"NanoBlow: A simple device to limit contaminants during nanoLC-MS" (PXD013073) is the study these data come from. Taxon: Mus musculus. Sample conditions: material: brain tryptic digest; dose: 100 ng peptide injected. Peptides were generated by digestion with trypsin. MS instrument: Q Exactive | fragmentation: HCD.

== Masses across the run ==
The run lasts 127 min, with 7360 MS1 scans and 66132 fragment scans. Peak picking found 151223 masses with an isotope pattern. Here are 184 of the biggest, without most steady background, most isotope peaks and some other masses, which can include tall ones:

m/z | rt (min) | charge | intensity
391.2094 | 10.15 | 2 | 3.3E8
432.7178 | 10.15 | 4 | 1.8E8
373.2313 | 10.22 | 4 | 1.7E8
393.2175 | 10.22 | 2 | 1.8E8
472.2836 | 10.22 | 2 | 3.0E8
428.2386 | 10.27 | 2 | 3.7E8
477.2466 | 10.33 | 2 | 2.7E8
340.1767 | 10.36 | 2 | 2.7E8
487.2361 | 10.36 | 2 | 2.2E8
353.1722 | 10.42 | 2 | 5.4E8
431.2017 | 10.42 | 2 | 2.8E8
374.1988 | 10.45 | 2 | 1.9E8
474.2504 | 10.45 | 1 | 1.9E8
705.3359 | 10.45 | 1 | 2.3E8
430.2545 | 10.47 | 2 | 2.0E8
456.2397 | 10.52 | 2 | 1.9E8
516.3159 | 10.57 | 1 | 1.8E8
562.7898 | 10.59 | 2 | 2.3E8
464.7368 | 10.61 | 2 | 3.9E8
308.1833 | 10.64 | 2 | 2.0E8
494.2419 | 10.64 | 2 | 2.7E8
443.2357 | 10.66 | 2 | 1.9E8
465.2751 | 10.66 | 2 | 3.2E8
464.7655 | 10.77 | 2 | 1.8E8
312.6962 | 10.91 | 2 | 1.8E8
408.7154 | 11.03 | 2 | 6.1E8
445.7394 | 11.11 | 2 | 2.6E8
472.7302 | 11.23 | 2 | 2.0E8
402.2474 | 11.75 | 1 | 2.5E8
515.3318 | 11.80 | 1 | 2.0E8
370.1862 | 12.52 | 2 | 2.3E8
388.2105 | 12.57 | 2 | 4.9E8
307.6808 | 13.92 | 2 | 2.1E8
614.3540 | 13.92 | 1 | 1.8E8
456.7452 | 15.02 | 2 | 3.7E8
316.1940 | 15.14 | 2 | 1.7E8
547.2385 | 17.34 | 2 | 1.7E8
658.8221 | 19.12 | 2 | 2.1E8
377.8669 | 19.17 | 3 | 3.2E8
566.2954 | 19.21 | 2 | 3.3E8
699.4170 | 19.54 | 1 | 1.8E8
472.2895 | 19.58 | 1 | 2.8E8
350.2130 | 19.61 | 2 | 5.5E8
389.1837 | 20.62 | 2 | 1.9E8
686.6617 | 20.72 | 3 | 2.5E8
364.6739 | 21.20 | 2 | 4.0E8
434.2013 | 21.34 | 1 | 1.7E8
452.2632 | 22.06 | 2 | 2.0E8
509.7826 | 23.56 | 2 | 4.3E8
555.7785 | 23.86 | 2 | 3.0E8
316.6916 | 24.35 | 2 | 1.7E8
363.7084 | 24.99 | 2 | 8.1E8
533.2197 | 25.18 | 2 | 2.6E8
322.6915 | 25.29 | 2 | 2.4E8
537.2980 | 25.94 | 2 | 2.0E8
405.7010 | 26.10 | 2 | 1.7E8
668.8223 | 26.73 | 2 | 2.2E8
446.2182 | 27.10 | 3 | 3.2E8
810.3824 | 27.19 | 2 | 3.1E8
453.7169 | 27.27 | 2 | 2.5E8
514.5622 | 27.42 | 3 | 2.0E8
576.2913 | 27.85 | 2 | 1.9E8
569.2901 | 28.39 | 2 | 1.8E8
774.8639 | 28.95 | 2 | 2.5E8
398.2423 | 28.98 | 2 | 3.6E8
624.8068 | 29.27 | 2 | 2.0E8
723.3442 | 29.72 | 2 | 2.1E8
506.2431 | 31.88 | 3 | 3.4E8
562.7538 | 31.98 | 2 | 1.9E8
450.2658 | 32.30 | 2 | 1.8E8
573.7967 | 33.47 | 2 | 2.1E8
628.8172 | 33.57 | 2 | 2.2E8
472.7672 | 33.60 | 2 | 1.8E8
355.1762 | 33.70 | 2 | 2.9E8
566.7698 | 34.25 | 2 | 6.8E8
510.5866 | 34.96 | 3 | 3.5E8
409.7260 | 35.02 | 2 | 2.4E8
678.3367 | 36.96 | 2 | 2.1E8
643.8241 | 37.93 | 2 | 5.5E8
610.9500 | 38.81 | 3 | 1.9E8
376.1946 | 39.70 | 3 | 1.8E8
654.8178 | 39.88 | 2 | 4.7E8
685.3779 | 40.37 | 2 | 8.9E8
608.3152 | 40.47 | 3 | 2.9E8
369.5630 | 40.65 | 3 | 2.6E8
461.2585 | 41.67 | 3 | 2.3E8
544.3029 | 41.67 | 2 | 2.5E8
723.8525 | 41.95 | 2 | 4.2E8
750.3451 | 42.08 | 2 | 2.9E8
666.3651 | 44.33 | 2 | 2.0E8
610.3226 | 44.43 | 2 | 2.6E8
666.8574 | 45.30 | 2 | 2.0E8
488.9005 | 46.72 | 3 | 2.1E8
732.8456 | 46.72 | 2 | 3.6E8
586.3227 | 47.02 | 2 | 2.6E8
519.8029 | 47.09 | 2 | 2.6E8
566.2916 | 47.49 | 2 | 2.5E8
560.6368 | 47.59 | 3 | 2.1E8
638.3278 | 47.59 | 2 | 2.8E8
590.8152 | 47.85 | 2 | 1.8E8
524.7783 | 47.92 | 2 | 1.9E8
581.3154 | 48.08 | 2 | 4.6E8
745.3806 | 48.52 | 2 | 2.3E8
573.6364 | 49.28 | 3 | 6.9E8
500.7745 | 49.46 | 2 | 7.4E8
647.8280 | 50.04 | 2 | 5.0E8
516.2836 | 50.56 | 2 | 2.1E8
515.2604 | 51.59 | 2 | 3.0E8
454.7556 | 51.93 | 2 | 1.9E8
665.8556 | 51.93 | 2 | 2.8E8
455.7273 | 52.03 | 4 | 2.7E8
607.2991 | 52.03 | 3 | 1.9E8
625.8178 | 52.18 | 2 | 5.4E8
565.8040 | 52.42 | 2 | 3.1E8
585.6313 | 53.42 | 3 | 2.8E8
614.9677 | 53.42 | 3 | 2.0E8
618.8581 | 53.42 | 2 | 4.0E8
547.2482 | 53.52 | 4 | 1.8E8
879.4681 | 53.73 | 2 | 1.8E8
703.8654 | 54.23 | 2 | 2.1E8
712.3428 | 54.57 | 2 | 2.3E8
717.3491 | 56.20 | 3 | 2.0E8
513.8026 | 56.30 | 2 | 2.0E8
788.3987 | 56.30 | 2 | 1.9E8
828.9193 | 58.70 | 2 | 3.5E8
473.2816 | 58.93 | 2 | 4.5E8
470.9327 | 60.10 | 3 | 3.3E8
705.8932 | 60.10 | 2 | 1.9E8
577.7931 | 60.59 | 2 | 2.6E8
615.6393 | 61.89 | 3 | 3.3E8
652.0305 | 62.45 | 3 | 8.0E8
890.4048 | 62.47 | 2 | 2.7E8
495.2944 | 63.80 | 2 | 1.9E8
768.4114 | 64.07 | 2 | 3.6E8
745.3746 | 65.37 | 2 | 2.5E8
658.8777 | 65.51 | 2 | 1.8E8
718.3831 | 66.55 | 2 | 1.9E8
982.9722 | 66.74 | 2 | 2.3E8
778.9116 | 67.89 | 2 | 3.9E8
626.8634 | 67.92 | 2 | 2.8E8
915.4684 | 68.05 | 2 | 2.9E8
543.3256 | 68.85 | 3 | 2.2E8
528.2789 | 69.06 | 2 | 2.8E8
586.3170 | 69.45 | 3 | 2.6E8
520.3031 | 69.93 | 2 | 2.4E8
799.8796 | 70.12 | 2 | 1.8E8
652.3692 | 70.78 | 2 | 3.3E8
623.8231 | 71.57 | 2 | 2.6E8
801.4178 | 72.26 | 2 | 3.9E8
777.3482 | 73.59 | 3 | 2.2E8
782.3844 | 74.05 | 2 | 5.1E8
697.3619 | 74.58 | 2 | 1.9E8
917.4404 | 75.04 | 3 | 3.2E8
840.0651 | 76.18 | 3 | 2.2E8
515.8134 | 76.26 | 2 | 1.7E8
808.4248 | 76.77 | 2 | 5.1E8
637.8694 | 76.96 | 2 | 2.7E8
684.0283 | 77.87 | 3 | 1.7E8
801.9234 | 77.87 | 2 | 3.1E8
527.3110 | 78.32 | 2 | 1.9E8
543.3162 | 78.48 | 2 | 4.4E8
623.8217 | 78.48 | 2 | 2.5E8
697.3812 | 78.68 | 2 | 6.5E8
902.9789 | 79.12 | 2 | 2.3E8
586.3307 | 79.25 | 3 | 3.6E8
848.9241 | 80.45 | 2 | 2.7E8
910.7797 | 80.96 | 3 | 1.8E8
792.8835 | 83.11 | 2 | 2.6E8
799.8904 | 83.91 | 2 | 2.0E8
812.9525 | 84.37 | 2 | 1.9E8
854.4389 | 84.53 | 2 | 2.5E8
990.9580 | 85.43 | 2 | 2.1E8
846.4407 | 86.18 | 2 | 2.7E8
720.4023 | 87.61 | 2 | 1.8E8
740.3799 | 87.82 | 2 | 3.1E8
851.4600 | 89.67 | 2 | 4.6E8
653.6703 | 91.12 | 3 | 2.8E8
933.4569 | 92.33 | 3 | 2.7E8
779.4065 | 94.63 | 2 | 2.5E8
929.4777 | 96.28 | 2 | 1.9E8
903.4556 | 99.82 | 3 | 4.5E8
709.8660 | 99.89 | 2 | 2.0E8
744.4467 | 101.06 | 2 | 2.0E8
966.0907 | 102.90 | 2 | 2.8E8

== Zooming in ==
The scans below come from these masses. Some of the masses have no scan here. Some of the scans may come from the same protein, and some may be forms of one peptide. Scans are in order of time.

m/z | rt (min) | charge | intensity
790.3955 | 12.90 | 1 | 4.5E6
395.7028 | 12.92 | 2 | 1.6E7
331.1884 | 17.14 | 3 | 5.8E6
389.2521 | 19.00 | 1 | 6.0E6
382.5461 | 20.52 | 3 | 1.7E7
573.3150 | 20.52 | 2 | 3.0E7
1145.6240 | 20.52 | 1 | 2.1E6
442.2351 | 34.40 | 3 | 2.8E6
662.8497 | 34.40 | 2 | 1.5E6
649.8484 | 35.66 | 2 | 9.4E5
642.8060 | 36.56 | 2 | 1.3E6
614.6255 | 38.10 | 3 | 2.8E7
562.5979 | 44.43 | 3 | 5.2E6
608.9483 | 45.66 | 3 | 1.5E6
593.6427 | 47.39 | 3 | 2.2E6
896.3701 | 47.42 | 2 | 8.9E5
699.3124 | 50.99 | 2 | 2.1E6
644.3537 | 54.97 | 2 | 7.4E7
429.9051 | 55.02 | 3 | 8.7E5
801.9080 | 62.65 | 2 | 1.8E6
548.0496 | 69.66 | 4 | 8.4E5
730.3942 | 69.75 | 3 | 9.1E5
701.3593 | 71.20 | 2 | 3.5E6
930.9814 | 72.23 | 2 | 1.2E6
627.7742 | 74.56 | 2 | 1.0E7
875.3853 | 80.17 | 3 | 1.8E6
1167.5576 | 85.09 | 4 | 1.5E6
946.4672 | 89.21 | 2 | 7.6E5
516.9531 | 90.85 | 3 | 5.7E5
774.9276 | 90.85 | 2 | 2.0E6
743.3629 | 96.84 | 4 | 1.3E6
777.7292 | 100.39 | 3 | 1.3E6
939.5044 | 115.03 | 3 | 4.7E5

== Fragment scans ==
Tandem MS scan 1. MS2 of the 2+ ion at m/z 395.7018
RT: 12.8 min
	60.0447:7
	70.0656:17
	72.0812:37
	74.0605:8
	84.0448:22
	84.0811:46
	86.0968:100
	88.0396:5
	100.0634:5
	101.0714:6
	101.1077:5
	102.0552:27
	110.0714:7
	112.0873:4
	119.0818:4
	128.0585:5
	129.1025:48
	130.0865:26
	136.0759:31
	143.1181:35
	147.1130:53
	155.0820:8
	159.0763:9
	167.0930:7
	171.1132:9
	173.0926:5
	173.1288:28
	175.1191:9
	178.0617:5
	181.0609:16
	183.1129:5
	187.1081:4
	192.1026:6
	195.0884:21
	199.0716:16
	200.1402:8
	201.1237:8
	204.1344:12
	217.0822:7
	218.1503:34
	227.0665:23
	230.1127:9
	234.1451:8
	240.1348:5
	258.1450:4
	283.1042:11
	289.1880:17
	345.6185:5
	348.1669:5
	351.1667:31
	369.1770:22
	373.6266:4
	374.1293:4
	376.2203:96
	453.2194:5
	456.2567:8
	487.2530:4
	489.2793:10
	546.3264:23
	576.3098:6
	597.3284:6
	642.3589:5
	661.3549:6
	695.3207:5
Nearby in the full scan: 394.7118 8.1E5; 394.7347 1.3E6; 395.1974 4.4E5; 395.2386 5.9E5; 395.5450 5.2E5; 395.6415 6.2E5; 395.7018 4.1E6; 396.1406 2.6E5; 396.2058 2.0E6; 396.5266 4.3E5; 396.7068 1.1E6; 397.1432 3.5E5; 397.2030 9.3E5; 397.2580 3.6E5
Matches: {"EDGISAAK": 0.99}
Source protein: Guanine nucleotide-binding protein G(o) subunit alpha (Gnao1, P18872)
Assignments:
immonium S	60.0447
immonium E-H2O	84.0448
immonium K-NH3	84.0811
immonium L/I	86.0968
immonium D	88.0396
immonium K	101.1077
a1	102.0552
y1-H2O	129.1025
y1-NH3	130.0865
internal GI-CO	143.1181
y1	147.1130
internal SA	159.0763
internal GI	171.1132
y2-H2O	200.1402
y2-NH3	201.1237
a2	217.0822
y2	218.1503
b2-H2O	227.0665
internal SAA	230.1127
internal GIS-H2O	240.1348
internal GIS	258.1450
y3	289.1880
y4	376.2203
y6	546.3264
y7	661.3549

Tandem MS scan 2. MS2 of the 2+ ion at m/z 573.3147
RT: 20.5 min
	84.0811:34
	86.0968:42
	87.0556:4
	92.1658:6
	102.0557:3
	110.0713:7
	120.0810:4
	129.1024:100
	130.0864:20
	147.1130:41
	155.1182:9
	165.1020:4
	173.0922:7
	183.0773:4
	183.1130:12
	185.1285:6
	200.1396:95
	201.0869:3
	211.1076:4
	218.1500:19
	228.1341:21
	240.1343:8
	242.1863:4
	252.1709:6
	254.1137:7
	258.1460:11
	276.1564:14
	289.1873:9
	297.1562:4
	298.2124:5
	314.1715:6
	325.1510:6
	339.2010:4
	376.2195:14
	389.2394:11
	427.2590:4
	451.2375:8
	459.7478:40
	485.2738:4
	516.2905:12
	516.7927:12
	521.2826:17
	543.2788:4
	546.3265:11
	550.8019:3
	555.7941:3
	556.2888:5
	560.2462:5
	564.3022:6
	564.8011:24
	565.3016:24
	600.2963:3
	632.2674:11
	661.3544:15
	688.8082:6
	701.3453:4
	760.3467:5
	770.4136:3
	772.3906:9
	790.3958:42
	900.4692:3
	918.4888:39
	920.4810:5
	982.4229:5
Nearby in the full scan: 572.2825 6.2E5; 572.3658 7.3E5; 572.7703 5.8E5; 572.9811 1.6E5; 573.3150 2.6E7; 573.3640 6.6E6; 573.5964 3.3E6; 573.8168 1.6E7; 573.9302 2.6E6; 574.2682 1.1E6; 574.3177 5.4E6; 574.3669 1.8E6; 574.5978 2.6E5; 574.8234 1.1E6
Relative to scan 1, this peptide measures about 355.23 Da heavier. Shared peaks include that scan's y1, y2, y3, y4, y6 and y7.
Matches: {"NLKEDGISAAK": 0.99}
Source protein: Guanine nucleotide-binding protein G(o) subunit alpha (Gnao1, P18872)
Assignments:
immonium K-NH3	84.0811
immonium L/I	86.0968
a1	87.0556
immonium E	102.0557
y1-H2O	129.1024
y1-NH3	130.0864
y1	147.1130
a2	200.1396
b2-NH3	211.1076
y2	218.1500
b2	228.1341
internal KE-H2O	240.1343
internal LK	242.1863
internal KE	258.1460
y3	289.1873
b3-NH3	339.2010
y4	376.2195
y9-NH3++	451.2375
y9++	459.7478
b4	485.2738
y10++	516.2905
y10++ M+1	516.7927
y6	546.3265
prec-H2O++	564.3022
prec-NH3++	564.8011
prec-NH3++ M+1	565.3016
b5	600.2963
y7	661.3544
b7	770.4136
y8-H2O	772.3906
y8	790.3958
y9	918.4888

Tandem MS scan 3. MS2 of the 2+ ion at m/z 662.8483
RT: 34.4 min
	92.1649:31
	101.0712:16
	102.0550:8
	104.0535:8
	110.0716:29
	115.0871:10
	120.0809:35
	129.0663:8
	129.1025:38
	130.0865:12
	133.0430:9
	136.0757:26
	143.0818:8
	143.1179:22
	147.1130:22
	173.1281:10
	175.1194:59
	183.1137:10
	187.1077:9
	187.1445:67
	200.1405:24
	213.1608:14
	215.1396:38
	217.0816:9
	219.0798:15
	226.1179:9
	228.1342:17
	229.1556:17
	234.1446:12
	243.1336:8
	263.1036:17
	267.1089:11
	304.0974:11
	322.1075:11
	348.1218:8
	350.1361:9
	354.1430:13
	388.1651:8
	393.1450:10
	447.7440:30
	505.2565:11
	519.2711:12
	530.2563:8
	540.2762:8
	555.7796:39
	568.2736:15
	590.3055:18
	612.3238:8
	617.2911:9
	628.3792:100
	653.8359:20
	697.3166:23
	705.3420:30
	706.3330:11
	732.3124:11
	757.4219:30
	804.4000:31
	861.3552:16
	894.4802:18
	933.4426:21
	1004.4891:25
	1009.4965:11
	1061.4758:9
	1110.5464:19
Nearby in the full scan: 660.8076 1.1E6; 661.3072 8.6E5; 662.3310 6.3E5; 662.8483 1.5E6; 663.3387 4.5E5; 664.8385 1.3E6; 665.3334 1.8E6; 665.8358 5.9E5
Matches: {"TLTDHEPSGIVR": 0.99}
Source protein: Phospholipid phosphatase-related protein type 4 (Plppr4, Q7TME0)
Assignments:
immonium E	102.0550
immonium H	110.0716
y1	175.1194
a2	187.1445
internal IV	213.1608
b2	215.1396
internal TD	217.0816
internal HE	267.1089
internal TDH	354.1430
y8++	447.7440
y9++	505.2565
a5	540.2762
y10++	555.7796
b5	568.2736
y11++	612.3238
y6	628.3792
prec-H2O++	653.8359
b6	697.3166
y7	757.4219
y8	894.4802
y10	1110.5464

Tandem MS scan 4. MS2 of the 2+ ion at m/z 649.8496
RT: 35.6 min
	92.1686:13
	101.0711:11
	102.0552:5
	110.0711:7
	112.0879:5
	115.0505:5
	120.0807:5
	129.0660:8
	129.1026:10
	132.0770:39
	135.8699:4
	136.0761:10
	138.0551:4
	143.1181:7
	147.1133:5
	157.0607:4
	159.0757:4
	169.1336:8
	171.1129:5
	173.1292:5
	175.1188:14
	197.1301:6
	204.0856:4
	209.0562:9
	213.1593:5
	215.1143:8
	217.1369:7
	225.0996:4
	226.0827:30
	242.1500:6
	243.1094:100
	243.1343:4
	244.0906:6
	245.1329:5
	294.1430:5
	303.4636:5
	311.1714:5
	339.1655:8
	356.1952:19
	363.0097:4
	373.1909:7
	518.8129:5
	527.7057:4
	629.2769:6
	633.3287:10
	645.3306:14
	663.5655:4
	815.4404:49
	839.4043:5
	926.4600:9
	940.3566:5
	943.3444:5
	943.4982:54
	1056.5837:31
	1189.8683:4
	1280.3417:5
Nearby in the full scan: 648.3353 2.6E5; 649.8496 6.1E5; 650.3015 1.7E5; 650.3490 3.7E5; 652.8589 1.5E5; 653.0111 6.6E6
Matches: {"NQIQGLQENVR": 0.99}
Source protein: Small G protein signaling modulator 1 (Sgsm1, Q8BPQ7)
Assignments:
immonium Q	101.0711
immonium E	102.0552
immonium R-NH3	112.0879
internal GL-CO	143.1181
internal GL	171.1129
y1	175.1188
a2	215.1143
b2-H2O	225.0996
b2-NH3	226.0827
internal QI	242.1500
b2	243.1094
b3-NH3	339.1655
b3	356.1952
y5	645.3306
y7	815.4404
y8	943.4982
y9	1056.5837

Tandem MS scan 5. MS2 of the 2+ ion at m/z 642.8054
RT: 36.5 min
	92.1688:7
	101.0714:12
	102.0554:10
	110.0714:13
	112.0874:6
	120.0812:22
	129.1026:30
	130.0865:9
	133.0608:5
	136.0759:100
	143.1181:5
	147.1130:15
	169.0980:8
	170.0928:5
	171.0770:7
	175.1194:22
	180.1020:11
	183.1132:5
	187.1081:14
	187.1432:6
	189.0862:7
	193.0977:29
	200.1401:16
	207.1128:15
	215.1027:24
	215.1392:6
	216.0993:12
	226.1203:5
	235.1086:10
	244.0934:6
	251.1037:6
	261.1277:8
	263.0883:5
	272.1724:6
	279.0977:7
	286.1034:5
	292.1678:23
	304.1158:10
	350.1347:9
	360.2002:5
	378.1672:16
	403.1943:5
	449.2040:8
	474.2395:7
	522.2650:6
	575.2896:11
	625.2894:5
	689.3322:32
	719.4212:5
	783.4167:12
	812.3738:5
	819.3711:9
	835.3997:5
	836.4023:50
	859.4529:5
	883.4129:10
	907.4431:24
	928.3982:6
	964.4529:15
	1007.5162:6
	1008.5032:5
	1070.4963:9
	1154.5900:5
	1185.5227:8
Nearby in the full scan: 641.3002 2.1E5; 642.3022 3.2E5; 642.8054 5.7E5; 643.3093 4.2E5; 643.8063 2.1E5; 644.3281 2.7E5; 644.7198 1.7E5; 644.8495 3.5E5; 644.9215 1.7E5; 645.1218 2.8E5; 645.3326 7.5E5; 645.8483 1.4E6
Matches: {"VDYAFNTNANR": 0.99}
Source protein: Adhesion G protein-coupled receptor L1 (Adgrl1, Q80TR1)
Assignments:
immonium R-NH3	112.0874
immonium F	120.0812
immonium Y	136.0759
y1	175.1194
a2	187.1081
internal YA-CO	207.1128
b2	215.1027
internal NT	216.0993
internal YA	235.1086
internal DY-CO	251.1037
internal DY	279.0977
internal DYA	350.1347
y3	360.2002
b3	378.1672
b4	449.2040
y4	474.2395
y5	575.2896
y6	689.3322
y7-NH3	819.3711
y7	836.4023
y8	907.4431
y9	1070.4963
y10	1185.5227

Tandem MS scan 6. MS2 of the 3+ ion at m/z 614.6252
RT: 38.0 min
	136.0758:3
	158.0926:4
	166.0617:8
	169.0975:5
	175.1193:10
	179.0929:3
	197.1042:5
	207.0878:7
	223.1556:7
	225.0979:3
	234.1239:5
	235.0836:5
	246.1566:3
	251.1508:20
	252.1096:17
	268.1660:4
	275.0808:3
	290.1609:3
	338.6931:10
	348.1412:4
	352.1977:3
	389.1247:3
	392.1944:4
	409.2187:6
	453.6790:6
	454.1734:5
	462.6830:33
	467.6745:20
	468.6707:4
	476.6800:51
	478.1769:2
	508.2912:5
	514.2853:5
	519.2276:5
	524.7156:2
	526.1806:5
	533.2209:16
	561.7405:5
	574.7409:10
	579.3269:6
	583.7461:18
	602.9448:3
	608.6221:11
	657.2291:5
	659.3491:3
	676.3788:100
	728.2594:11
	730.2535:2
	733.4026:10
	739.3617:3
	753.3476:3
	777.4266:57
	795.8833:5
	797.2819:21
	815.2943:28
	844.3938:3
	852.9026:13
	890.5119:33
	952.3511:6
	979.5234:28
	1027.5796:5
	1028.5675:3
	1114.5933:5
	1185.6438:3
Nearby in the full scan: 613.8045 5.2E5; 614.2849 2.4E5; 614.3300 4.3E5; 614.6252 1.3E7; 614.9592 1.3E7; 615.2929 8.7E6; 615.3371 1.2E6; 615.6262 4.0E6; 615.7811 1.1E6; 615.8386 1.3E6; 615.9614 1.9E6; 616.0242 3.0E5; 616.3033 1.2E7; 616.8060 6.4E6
Matches: {"HNNC[Carbamidomethyl]MASHLTPAVYAR": 0.99}
Source protein: Creatine kinase U-type, mitochondrial (Ckmt1, P30275)
Assignments:
immonium Y	136.0758
y1-NH3	158.0926
internal PA	169.0975
y1	175.1193
internal SH-CO	197.1042
internal SH-H2O	207.0878
internal HL-CO	223.1556
internal SH	225.0979
b2-NH3	235.0836
y2	246.1566
internal HL	251.1508
b2	252.1096
internal PAV	268.1660
internal NC[Carbamidomethyl]	275.0808
y6++	338.6931
b3-H2O	348.1412
internal HLT	352.1977
internal NNC[Carbamidomethyl]	389.1247
y3-NH3	392.1944
y3	409.2187
b8-H2O++	467.6745
b8++	476.6800
y4	508.2912
y9++	514.2853
b9-NH3++	524.7156
b4	526.1806
b9++	533.2209
b10-H2O++	574.7409
y5	579.3269
b10++	583.7461
prec-H2O+++	608.6221
b5	657.2291
y6-NH3	659.3491
y6	676.3788
b6	728.2594
y7	777.4266
y14++	795.8833
b7-H2O	797.2819
b7	815.2943
y15-NH3++	844.3938
y15++	852.9026
y8	890.5119
b8	952.3511
y9	1027.5796
y10	1114.5933
y11	1185.6438

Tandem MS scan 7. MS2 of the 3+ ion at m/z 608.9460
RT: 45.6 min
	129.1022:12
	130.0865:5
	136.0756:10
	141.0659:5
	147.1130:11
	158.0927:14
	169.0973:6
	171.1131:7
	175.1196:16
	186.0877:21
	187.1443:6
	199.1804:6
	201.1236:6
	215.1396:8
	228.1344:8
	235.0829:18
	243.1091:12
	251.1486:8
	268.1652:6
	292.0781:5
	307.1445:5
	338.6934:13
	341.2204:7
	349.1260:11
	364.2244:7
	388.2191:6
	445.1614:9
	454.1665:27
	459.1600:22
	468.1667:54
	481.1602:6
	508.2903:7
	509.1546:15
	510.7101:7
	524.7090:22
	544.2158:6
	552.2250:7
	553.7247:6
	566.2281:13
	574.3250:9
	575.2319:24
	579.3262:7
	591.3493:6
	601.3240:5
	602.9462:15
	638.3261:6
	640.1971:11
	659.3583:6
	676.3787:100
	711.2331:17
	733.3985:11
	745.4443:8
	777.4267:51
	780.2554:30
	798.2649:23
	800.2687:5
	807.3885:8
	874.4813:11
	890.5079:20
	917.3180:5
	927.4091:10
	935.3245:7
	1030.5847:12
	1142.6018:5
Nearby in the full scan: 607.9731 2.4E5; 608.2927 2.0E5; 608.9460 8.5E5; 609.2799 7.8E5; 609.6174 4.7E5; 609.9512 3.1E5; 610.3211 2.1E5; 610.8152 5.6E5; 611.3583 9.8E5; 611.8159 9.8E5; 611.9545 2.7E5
Against scan 6, this peptide measures about 17.04 Da lighter. The peaks in common include scan 6's y1, y4, y5, y6, y6++, y7 and y8. Moved by the same mass: that scan's b4 to 509.1546, b5 to 640.1971, b6 to 711.2331, b7 to 798.2649, b8 to 935.3245.
Matches: {"HN[Ammonia-loss]NC[Carbamidomethyl]MASHLTPAVYAR": 0.65, "HNN[Ammonia-loss]C[Carbamidomethyl]MASHLTPAVYAR": 0.10}
Source protein: Creatine kinase U-type, mitochondrial (Ckmt1, P30275), if the peptide is right
Assignments, taking the likeliest candidate:
immonium Y	136.0756
y1-NH3	158.0927
internal PA	169.0973
internal AV	171.1131
y1	175.1196
internal LT-CO	187.1443
internal LT	215.1396
b2	235.0829
internal HL	251.1486
internal PAV	268.1652
internal C[Carbamidomethyl]M	292.0781
y6++	338.6934
b3	349.1260
b8-H2O++	459.1600
b8++	468.1667
a4	481.1602
y4	508.2903
b4	509.1546
b9++	524.7090
b10-H2O++	566.2281
b10++	575.2319
y5	579.3262
prec-H2O+++	602.9462
b5	640.1971
y6-NH3	659.3583
y6	676.3787
b6	711.2331
y7	777.4267
b7-H2O	780.2554
b7	798.2649
y8	890.5079
b8-H2O	917.3180
b8	935.3245

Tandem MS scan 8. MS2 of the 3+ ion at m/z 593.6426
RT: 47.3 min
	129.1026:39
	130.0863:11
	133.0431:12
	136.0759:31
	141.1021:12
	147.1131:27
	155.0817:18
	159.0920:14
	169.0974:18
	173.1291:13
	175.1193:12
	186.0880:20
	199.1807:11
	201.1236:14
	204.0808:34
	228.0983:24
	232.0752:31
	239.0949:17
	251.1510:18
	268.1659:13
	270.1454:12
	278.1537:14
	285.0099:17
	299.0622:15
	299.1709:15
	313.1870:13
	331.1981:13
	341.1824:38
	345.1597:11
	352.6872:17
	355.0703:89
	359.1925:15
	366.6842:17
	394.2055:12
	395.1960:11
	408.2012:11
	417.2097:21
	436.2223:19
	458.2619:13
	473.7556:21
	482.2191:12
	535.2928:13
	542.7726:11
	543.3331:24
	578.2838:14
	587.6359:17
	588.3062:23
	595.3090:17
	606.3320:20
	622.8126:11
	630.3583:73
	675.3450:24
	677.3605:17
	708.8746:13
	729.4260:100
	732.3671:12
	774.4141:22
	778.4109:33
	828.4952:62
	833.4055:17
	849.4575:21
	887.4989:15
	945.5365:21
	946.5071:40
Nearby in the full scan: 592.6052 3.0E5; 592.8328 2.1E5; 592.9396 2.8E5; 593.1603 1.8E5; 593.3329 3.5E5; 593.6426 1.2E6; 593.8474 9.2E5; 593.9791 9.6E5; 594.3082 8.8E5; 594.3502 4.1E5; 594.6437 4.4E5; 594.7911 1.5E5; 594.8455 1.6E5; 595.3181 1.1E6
Matches: {"C[Carbamidomethyl]AIHLHTPATAAVSAMK": 0.99}
Source protein: Beta-adducin (Add2, Q9QYB8)
Assignments:
y1-H2O	129.1026
y1-NH3	130.0863
a1	133.0431
y1	147.1131
a2	204.0808
b2	232.0752
internal TPA	270.1454
y2	278.1537
internal PATA	341.1824
b3	345.1597
b6++	366.6842
b7-H2O++	408.2012
b7++	417.2097
y4	436.2223
y10++	473.7556
b4	482.2191
y5	535.2928
b10-H2O++	542.7726
b11-H2O++	578.2838
prec-H2O+++	587.6359
b5	595.3090
y6	606.3320
b12++	622.8126
y7	677.3605
y14-H2O++	708.8746
b6	732.3671
y15++	774.4141
y8	778.4109
b7	833.4055
y9	849.4575
y10	946.5071
Likely interfering peptide: ASSIVVSGTPIR, charge 2, m/z 593.85; its peaks: y1 175.1193, b4 359.1925, b5 458.2619, y6 630.3583, y7 729.4260, y8 828.4952

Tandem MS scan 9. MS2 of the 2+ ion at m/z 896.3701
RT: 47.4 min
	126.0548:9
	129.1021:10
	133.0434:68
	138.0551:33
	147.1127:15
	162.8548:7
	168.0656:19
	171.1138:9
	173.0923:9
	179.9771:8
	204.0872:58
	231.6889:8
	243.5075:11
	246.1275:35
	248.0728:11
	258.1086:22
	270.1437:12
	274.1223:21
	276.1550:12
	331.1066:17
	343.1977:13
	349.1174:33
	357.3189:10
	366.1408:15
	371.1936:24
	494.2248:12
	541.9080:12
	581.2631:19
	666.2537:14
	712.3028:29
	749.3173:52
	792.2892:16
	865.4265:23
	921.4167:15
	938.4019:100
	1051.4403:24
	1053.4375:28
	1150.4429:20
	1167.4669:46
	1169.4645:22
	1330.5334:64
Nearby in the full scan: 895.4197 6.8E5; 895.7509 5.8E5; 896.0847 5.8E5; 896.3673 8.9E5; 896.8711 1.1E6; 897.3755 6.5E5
Matches: {"TSC[Carbamidomethyl]LYNDPEMSSMEK": 0.99}
Source protein: Protein prune homolog 2 (Prune2, Q52KR3)
Assignments:
y1-H2O	129.1021
immonium C(cam)	133.0434
y1	147.1127
internal C[Carbamidomethyl]L-CO	246.1275
internal SC[Carbamidomethyl]	248.0728
internal C[Carbamidomethyl]L	274.1223
y2	276.1550
b3-H2O	331.1066
b3	349.1174
y4	494.2248
y5	581.2631
y6	712.3028
y8	938.4019
y9	1053.4375
y10-NH3	1150.4429
y10	1167.4669
y11	1330.5334

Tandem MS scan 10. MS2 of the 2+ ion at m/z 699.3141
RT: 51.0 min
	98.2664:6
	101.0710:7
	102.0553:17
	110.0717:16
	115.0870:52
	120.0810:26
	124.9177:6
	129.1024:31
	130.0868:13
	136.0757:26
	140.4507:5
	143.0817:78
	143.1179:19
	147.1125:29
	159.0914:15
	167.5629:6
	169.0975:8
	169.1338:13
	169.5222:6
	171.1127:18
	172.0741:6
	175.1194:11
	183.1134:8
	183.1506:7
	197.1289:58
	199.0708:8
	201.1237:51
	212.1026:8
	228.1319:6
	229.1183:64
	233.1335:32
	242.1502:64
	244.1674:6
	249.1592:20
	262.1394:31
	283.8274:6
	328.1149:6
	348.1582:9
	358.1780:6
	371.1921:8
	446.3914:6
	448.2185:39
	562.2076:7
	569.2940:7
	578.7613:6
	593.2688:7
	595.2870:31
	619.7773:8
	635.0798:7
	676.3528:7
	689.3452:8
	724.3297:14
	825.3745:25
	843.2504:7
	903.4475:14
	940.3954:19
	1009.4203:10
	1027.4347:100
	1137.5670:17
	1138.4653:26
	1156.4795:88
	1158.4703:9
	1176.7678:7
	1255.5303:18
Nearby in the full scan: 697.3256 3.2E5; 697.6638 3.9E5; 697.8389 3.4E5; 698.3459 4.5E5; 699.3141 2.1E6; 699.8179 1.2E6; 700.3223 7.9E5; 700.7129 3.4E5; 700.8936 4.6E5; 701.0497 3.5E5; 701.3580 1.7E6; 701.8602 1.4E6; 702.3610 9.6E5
Matches: {"AAVESDTEFWDK": 0.99}
Source protein: PEX5-related protein (Pex5l, Q8C437)
Assignments:
immonium E	102.0553
a2	115.0870
immonium F	120.0810
y1-H2O	129.1024
y1-NH3	130.0868
b2	143.0817
internal AV-CO	143.1179
y1	147.1125
immonium W	159.0914
internal AV	171.1127
internal VE-CO	201.1237
internal VE	229.1183
b3	242.1502
y2	262.1394
b4	371.1921
y3	448.2185
y4	595.2870
y5	724.3297
y6	825.3745
y7	940.3954
y8-H2O	1009.4203
y8	1027.4347
y9-H2O	1138.4653
y9	1156.4795

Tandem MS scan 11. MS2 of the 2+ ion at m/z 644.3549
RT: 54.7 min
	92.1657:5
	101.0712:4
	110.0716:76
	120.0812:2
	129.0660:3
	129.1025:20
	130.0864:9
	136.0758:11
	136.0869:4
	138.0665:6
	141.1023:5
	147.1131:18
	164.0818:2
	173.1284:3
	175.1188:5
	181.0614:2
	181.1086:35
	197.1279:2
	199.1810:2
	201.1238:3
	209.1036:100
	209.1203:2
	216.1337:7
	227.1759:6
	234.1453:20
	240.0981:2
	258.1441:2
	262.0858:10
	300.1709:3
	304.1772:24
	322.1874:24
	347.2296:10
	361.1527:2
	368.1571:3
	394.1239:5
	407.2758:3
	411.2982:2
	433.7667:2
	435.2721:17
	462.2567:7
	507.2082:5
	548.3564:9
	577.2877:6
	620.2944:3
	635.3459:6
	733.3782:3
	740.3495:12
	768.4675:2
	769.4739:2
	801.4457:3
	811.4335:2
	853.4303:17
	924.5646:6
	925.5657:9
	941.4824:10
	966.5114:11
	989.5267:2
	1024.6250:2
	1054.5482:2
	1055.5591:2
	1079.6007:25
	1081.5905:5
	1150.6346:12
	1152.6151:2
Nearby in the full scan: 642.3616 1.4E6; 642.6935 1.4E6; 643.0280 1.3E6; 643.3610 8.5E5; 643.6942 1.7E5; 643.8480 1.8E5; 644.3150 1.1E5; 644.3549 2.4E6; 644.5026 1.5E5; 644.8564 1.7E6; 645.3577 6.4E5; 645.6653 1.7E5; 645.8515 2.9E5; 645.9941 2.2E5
Matches: {"HALIIYDDLSK": 0.99}
Source protein: ATP synthase F(1) complex subunit alpha, mitochondrial (Atp5f1a, Q03265)
Assignments:
immonium H	110.0716
y1-H2O	129.1025
y1-NH3	130.0864
immonium Y	136.0758
y1	147.1131
internal LS-CO	173.1284
a2	181.1086
internal LI-CO	199.1810
internal LS	201.1238
b2	209.1036
y2-H2O	216.1337
internal LI	227.1759
y2	234.1453
b3-H2O	304.1772
b3	322.1874
y3	347.2296
internal YDD	394.1239
a4	407.2758
internal ALII	411.2982
b4	435.2721
y4	462.2567
internal IYDD	507.2082
b5	548.3564
y5	577.2877
prec-H2O++	635.3459
y6	740.3495
y7	853.4303
b8	941.4824
y8	966.5114
y9	1079.6007
y10	1150.6346

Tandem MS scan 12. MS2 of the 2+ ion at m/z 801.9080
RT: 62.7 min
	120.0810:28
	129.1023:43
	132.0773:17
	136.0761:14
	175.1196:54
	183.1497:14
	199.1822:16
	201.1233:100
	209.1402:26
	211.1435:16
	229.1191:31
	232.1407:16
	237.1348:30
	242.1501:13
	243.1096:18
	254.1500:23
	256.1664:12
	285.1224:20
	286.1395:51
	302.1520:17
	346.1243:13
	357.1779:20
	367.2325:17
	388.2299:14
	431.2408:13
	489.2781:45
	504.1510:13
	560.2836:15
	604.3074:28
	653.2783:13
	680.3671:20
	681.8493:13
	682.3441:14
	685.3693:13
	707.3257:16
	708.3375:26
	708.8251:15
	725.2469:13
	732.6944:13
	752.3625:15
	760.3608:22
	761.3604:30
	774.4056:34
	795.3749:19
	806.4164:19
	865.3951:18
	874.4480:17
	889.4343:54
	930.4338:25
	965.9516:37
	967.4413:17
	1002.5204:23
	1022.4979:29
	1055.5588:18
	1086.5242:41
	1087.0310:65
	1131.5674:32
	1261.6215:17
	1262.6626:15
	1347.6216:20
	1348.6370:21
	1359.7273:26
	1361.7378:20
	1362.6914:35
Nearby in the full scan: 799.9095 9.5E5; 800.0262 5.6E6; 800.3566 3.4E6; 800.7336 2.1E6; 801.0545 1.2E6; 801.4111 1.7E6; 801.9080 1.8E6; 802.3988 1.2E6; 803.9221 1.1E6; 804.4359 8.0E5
Matches: {"AALSEELDAVDTGVGR": 0.99}
Source protein: DNA fragmentation factor subunit alpha (Dffa, O54786)
Assignments:
y1	175.1196
y2	232.1407
b3	256.1664
internal DAV	286.1395
internal SEE	346.1243
y4	388.2299
y5	489.2781
y6	604.3074
y7-H2O	685.3693
y8	774.4056
y9	889.4343
y10	1002.5204
y11	1131.5674
y13	1347.6216

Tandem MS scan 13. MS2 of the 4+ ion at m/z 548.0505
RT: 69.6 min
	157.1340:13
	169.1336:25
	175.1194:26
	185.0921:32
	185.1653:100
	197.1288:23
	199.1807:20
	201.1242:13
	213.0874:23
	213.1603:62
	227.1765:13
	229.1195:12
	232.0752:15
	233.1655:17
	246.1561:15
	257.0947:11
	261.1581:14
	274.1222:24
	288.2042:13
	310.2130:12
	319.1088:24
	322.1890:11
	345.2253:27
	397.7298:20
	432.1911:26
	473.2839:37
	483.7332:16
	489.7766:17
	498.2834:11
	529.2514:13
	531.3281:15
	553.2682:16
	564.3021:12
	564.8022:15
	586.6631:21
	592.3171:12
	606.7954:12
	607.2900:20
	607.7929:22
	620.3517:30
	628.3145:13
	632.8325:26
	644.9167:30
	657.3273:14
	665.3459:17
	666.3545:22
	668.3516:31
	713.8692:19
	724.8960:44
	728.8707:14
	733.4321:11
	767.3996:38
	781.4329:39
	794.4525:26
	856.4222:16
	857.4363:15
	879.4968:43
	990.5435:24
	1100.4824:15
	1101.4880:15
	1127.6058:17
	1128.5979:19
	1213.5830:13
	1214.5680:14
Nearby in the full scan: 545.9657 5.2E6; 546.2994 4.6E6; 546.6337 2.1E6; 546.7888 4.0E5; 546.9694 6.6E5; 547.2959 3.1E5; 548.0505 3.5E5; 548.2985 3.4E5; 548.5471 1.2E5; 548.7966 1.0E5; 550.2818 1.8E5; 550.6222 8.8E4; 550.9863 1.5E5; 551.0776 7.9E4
Matches: {"LC[Carbamidomethyl]ASPVLLAHHEQLFQVAR": 0.99}
Source protein: Proline dehydrogenase 1, mitochondrial (Prodh, Q9WU79)
Assignments:
y1	175.1194
y2	246.1561
b2	274.1222
internal PVL	310.2130
internal C[Carbamidomethyl]AS	319.1088
internal LAH	322.1890
y3	345.2253
b4	432.1911
y4	473.2839
b5	529.2514
y9++	564.3021
y9++ M+1	564.8022
y15+++	586.6631
y5	620.3517
b6	628.3145
y10++	632.8325
y11++	668.3516
y12++	724.8960
b13++	728.8707
y6	733.4321
y13++	781.4329
y15++	879.4968
y8	990.5435
y9	1127.6058

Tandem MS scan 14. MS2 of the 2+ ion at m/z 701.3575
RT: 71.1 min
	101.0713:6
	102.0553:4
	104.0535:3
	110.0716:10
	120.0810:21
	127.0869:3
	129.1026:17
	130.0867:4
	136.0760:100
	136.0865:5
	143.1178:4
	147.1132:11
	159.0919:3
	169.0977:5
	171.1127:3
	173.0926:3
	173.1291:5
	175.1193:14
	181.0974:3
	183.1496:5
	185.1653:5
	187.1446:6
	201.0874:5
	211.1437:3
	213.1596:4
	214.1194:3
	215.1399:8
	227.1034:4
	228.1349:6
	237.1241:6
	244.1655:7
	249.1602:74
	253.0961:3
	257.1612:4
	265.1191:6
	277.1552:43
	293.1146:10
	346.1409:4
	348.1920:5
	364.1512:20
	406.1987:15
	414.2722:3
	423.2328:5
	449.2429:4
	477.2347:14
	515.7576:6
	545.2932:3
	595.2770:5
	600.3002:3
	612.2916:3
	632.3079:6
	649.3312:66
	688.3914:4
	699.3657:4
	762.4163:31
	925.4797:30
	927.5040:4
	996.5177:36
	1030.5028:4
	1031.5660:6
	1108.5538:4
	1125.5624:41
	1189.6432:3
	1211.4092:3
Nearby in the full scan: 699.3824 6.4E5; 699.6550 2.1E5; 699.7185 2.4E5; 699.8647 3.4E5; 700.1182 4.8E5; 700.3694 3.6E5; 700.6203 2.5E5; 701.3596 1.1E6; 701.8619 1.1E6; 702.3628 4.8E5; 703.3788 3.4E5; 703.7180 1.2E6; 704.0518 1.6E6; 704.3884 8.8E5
Matches: {"LYEAYLPETFR": 0.99}
Source protein: Stromal membrane-associated protein 2 (Smap2, Q7TN29)
Assignments:
immonium E	102.0553
immonium F	120.0810
immonium Y	136.0760
internal EA-CO	173.0926
y1	175.1193
internal LP-CO	183.1496
internal EA	201.0874
internal LP	211.1437
internal PE	227.1034
a2	249.1602
internal YE-CO	265.1191
b2	277.1552
internal YE	293.1146
internal YEA-H2O	346.1409
internal AYL	348.1920
internal YEA	364.1512
b3	406.1987
y3	423.2328
a4	449.2429
b4	477.2347
y5-NH3	632.3079
y5	649.3312
y6	762.4163
y7	925.4797
y8	996.5177
y9	1125.5624

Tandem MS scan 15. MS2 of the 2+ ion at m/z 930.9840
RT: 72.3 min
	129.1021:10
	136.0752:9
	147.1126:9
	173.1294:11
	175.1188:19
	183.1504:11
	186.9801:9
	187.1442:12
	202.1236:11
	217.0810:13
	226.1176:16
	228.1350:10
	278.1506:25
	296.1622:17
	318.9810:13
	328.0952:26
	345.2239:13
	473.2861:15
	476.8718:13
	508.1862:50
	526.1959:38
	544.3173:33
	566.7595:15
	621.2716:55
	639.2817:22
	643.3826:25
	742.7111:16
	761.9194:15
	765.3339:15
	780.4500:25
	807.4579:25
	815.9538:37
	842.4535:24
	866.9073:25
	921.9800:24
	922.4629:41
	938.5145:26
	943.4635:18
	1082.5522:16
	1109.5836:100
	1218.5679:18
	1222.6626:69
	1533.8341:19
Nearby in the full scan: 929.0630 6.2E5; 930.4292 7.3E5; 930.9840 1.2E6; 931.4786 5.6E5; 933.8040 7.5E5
Matches: {"C[Pyro-carbamidomethyl]SPPTLLGNSAHVAQGLR": 0.75}
Source protein: Actin-binding LIM protein 2 (Ablim2, Q8BL65), if the peptide is right
Assignments:
y1	175.1188
internal PPT-H2O	278.1506
internal PPT	296.1622
b3	328.0952
y3	345.2239
y4	473.2861
b5-H2O	508.1862
b5	526.1959
y5	544.3173
b6-H2O	621.2716
b6	639.2817
y6	643.3826
y7	780.4500
y16++	815.9538
prec-H2O++	921.9800
prec-NH3++	922.4629
y9	938.5145
y11	1109.5836
b12	1218.5679
y12	1222.6626
y15	1533.8341

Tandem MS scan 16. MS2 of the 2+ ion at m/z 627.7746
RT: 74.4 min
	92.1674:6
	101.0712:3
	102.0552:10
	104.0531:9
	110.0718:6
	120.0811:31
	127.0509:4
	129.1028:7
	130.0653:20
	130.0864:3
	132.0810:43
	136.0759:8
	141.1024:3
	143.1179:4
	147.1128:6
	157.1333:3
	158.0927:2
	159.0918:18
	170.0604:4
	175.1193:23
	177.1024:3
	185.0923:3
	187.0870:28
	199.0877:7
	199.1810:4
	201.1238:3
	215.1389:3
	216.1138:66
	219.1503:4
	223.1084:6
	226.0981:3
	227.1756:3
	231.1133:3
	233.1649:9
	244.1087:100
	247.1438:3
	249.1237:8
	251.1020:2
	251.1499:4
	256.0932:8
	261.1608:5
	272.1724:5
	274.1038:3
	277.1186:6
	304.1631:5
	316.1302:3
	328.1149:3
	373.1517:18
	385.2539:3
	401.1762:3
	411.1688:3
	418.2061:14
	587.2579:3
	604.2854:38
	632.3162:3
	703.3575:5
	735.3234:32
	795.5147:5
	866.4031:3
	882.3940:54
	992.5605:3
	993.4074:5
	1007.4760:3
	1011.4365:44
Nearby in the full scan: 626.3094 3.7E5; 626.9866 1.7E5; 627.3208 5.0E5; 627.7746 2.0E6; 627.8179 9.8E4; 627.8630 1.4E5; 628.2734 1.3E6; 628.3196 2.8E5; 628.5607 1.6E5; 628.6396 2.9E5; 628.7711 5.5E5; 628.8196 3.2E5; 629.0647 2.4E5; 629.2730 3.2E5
Matches: {"GWEFMWNER": 0.99}
Source protein: Creatine kinase U-type, mitochondrial (Ckmt1, P30275) (or a close relative)
Assignments:
immonium E	102.0552
immonium M	104.0531
immonium F	120.0811
y1-NH3	158.0927
immonium W	159.0918
y1	175.1193
a2	216.1138
b2-H2O	226.0981
b2	244.1087
internal EF-CO	249.1237
internal EF	277.1186
y2	304.1631
internal WE	316.1302
b3	373.1517
y3-NH3	401.1762
y3	418.2061
y4-NH3	587.2579
y4	604.2854
y5	735.3234
y6	882.3940
y7	1011.4365

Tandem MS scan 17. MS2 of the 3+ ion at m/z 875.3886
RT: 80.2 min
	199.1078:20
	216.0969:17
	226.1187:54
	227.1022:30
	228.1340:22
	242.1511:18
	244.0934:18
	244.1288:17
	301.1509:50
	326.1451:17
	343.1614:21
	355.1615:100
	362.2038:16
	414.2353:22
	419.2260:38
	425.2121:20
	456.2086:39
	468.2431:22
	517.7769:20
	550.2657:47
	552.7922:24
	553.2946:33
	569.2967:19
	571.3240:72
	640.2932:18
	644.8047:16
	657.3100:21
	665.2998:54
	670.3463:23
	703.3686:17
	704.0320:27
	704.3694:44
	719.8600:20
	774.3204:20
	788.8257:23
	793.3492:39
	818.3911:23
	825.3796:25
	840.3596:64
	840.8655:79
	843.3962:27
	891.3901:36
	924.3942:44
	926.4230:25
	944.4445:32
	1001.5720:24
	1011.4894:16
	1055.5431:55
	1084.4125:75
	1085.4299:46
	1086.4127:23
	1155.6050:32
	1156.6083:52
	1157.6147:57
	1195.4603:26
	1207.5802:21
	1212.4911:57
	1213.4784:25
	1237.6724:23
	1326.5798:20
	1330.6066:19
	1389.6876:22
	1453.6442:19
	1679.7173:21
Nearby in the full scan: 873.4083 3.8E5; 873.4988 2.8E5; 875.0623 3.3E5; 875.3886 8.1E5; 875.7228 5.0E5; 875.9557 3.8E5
Matches: {"SVNLDQWTPEQIQC[Carbamidomethyl]MQDMGNTK via the M+1 peak": 0.90}
Assignments:
b3	301.1509
internal NLD	343.1614
internal PEQ	355.1615
y3	362.2038
b4	414.2353
y4	419.2260
internal TPEQ	456.2086
internal PEQI	468.2431
y5	550.2657
b6-NH3	640.2932
b6	657.3100
y6	665.2998
y7	793.3492
b7-H2O	825.3796
y14++	840.3596
y14++ M+1	840.8655
b7	843.3962
y8	924.3942
b8-H2O	926.4230
b8	944.4445
y9	1084.4125
y10-NH3	1195.4603
y10	1212.4911
y12	1453.6442
y14	1679.7173

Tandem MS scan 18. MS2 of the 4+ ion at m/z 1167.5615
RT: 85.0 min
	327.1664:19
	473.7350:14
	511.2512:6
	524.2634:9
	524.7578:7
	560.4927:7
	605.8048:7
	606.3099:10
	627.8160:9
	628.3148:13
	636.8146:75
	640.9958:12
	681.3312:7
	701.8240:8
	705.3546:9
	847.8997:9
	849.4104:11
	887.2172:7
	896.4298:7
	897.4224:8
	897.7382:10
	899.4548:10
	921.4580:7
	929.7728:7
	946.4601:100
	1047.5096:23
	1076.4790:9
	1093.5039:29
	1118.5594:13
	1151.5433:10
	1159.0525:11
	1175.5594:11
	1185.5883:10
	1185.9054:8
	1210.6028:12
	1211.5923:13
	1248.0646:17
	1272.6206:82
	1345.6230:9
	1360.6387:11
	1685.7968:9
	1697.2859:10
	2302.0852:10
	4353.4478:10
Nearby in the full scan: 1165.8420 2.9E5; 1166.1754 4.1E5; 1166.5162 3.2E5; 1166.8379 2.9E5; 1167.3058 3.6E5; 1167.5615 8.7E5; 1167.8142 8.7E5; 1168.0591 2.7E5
Matches: unknown

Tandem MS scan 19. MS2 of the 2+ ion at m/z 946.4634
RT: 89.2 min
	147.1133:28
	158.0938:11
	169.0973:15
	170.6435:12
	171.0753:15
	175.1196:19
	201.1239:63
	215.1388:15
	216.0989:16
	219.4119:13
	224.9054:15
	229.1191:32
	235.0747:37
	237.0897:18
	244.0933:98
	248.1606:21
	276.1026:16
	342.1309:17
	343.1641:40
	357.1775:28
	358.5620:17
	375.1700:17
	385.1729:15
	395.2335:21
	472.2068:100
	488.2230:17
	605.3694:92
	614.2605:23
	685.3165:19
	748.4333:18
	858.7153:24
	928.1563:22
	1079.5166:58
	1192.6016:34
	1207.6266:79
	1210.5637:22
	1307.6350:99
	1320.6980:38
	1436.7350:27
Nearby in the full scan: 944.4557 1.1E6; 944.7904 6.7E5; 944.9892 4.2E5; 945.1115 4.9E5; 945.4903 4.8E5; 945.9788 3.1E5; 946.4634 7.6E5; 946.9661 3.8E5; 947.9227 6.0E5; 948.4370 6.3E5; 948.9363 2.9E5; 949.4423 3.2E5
Matches: {"DINEIDINMNDPLFTK": 0.99}
Source protein: Neuroendocrine convertase 2 (Pcsk2, P21661)
Assignments:
y1	147.1133
a2	201.1239
internal NE-CO	216.0989
b2	229.1191
internal NE	244.0933
y2	248.1606
b3	343.1641
internal INE	357.1775
y3	395.2335
b4	472.2068
y5	605.3694
y9	1079.5166
y10	1192.6016
y11	1307.6350

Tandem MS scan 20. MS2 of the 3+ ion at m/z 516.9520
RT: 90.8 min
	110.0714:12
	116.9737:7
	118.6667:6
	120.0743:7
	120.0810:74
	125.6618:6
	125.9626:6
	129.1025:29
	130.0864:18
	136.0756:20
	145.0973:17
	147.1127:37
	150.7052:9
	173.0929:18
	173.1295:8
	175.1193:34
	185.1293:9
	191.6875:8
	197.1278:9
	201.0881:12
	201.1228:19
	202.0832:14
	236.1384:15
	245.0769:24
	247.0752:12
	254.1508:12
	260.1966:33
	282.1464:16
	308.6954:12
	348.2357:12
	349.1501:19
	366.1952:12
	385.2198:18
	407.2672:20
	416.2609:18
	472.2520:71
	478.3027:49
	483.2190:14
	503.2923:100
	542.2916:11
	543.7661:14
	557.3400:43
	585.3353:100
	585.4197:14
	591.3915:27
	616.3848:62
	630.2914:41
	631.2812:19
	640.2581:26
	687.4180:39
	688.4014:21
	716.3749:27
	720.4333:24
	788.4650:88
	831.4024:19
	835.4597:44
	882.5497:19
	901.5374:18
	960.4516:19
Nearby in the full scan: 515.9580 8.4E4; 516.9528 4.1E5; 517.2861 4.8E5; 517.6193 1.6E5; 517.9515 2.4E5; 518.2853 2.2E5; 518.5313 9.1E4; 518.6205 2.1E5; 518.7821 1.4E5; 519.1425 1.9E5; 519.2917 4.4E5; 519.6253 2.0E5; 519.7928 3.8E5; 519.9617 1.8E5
Matches: {"EAVSNFLTALSLQR": 0.99}
Source protein: PEX5-related protein (Pex5l, Q8C437)
Assignments:
immonium F	120.0810
a2	173.0929
y1	175.1193
b2	201.0881
b3-H2O	282.1464
y5++	308.6954
internal SNF	349.1501
y3	416.2609
b5-H2O	483.2190
y4	503.2923
y5	616.3848
b6-H2O	630.2914
b6-NH3	631.2812
y6	687.4180
y7	788.4650
y8	901.5374

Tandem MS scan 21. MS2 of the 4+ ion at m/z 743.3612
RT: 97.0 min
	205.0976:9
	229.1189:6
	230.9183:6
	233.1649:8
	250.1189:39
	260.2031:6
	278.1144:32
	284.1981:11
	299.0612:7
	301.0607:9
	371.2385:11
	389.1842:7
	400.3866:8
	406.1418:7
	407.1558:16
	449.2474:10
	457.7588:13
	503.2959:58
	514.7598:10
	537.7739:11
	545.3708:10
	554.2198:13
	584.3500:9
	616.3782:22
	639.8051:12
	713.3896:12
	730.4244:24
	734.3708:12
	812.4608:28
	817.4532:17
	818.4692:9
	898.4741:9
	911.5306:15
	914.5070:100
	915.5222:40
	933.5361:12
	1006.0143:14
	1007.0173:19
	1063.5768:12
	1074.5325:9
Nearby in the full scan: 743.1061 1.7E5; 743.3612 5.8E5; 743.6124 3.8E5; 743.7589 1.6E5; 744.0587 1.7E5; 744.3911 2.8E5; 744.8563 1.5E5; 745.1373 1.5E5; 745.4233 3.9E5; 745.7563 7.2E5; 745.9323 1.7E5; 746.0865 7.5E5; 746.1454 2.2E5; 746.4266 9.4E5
Matches: {"NYEFM[Oxidation]WNPHLGYILTC[Carbamidomethyl]PSNLGTGLR via the M+1 peak": 0.90}
Source protein: Creatine kinase B-type (Ckb, Q04447)
Assignments:
a2	250.1189
b2	278.1144
b3	407.1558
y9-NH3++	449.2474
y9++	457.7588
y5	503.2959
y10++	537.7739
b4	554.2198
y6	616.3782
y7-NH3	713.3896
y7	730.4244
y8	817.4532
y9	914.5070
y10	1074.5325

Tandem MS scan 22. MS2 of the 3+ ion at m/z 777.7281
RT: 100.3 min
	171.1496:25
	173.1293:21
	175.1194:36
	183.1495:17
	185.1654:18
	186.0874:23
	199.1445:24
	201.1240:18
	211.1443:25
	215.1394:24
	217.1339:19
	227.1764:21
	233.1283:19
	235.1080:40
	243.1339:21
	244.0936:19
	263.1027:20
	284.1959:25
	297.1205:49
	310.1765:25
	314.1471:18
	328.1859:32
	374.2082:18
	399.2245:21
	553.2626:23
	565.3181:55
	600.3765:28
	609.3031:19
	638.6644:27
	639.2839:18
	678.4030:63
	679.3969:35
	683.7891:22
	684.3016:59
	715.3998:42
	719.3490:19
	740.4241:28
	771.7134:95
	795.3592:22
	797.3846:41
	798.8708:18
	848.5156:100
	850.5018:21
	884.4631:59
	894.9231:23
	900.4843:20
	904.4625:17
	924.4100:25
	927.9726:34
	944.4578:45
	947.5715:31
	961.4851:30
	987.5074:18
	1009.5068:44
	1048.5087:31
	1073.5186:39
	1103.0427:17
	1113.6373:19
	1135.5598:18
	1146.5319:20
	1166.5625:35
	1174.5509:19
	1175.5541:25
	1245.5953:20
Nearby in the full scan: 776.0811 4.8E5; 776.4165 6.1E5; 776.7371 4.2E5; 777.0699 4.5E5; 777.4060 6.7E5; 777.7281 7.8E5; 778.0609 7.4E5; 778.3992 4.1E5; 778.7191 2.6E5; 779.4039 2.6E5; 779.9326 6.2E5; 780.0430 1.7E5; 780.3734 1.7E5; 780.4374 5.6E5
Matches: {"QGQYSPMAIEEQVAVIYAGVR with a sodium ion in place of a proton (+21.982 Da) (unlocalised)": 0.40}
Source protein: ATP synthase F(1) complex subunit alpha, mitochondrial (Atp5f1a, Q03265), if the peptide is right
Assignments:
y1	175.1194
b2	186.0874
internal AVI	284.1959
b3-NH3	297.1205
b3	314.1471
y5	565.3181
y6	678.4030
prec-H2O+++	771.7134
y8	848.5156
y16++	884.4631
y17++	927.9726
y9	947.5715
y18++	1009.5068
y19++	1073.5186

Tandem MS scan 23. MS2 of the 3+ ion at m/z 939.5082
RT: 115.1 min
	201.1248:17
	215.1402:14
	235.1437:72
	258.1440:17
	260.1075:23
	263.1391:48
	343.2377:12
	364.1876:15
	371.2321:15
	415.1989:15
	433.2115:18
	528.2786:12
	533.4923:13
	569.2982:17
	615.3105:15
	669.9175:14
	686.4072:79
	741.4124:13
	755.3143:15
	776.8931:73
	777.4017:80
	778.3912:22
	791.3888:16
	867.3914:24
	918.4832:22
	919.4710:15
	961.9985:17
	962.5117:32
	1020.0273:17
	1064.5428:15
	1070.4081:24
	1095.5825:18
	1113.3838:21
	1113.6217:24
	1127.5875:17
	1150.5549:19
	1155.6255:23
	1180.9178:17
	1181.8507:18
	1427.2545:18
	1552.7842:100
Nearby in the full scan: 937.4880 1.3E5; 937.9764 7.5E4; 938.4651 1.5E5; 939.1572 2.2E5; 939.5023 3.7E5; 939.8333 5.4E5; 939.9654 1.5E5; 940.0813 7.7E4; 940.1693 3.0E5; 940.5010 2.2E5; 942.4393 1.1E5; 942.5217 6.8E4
Matches: {"YVTSLSELSGLIPMDC[Carbamidomethyl]IHIPESIIK via the M+1 peak": 0.90}
Source protein: Protein prune homolog 2 (Prune2, Q52KR3)
Assignments:
internal VT	201.1248
a2	235.1437
internal LSG	258.1440
b2	263.1391
b3	364.1876
b4-H2O	433.2115
y6	686.4072
y13++	776.8931
y13++ M+1	777.4017
y16++	918.4832
y17++	961.9985
y13	1552.7842

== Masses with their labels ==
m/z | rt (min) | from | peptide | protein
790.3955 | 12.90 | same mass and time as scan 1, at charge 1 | EDGISAAK | Gnao1
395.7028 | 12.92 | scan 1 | EDGISAAK | Gnao1
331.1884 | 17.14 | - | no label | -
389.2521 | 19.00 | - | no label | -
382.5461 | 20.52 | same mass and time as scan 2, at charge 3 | NLKEDGISAAK | Gnao1
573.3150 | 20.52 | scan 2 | NLKEDGISAAK | Gnao1
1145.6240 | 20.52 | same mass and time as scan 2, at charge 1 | NLKEDGISAAK | Gnao1
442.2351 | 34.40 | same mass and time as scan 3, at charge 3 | TLTDHEPSGIVR | Plppr4
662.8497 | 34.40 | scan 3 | TLTDHEPSGIVR | Plppr4
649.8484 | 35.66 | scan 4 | NQIQGLQENVR | Sgsm1
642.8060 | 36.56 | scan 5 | VDYAFNTNANR | Adgrl1
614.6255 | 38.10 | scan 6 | HNNC[Carbamidomethyl]MASHLTPAVYAR | Ckmt1
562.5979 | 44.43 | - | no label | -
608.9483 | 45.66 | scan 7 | HN[Ammonia-loss]NC[Carbamidomethyl]MASHLTPAVYAR (uncertain) | Ckmt1, if the peptide is right
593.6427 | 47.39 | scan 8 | C[Carbamidomethyl]AIHLHTPATAAVSAMK | Add2
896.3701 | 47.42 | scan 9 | TSC[Carbamidomethyl]LYNDPEMSSMEK | Prune2
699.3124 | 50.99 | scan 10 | AAVESDTEFWDK | Pex5l
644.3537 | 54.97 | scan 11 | HALIIYDDLSK | Atp5f1a
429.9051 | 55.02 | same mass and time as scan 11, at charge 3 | HALIIYDDLSK | Atp5f1a
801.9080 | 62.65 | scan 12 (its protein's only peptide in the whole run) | AALSEELDAVDTGVGR | Dffa (rests on one peptide)
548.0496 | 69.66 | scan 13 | LC[Carbamidomethyl]ASPVLLAHHEQLFQVAR | Prodh
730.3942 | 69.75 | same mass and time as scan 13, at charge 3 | LC[Carbamidomethyl]ASPVLLAHHEQLFQVAR | Prodh
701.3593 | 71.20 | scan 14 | LYEAYLPETFR | Smap2
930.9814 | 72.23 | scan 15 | C[Pyro-carbamidomethyl]SPPTLLGNSAHVAQGLR (uncertain) | Ablim2, if the peptide is right
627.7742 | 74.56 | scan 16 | GWEFMWNER | Ckmt1 (or a close relative)
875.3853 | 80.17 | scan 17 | SVNLDQWTPEQIQC[Carbamidomethyl]MQDMGNTK via the M+1 peak | -
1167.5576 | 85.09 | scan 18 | no label | -
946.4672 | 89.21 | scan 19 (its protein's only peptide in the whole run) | DINEIDINMNDPLFTK | Pcsk2 (rests on one peptide)
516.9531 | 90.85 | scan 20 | EAVSNFLTALSLQR | Pex5l
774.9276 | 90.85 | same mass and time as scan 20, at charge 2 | EAVSNFLTALSLQR | Pex5l
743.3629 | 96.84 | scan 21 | NYEFM[Oxidation]WNPHLGYILTC[Carbamidomethyl]PSNLGTGLR via the M+1 peak | Ckb
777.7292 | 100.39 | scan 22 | QGQYSPMAIEEQVAVIYAGVR and a sodium ion in place of a proton (+21.982 Da), position not fixed by the fragments (only a guess) | Atp5f1a, if the peptide is right
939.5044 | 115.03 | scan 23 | YVTSLSELSGLIPMDC[Carbamidomethyl]IHIPESIIK via the M+1 peak | Prune2

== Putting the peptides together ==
- Scans 1 and 2: 2 peptides of Guanine nucleotide-binding protein G(o) subunit alpha (Gnao1, P18872). These scans cover residues 22-32 of its 354 residues.
- Scans 6 and 16: 2 peptides of Creatine kinase U-type, mitochondrial (Ckmt1, P30275). These scans cover residues 60-75 and 302-310 of its 418 residues. 1 of the peptides could also come from a close relative. Scan 7 may belong here too.
- Scans 9 and 23: 2 peptides of Protein prune homolog 2 (Prune2, Q52KR3). These scans cover residues 3010-3034 and 3060-3074 of its 3084 residues.
- Scans 10 and 20: 2 peptides of PEX5-related protein (Pex5l, Q8C437). These scans cover residues 212-223 and 501-514 of its 567 residues.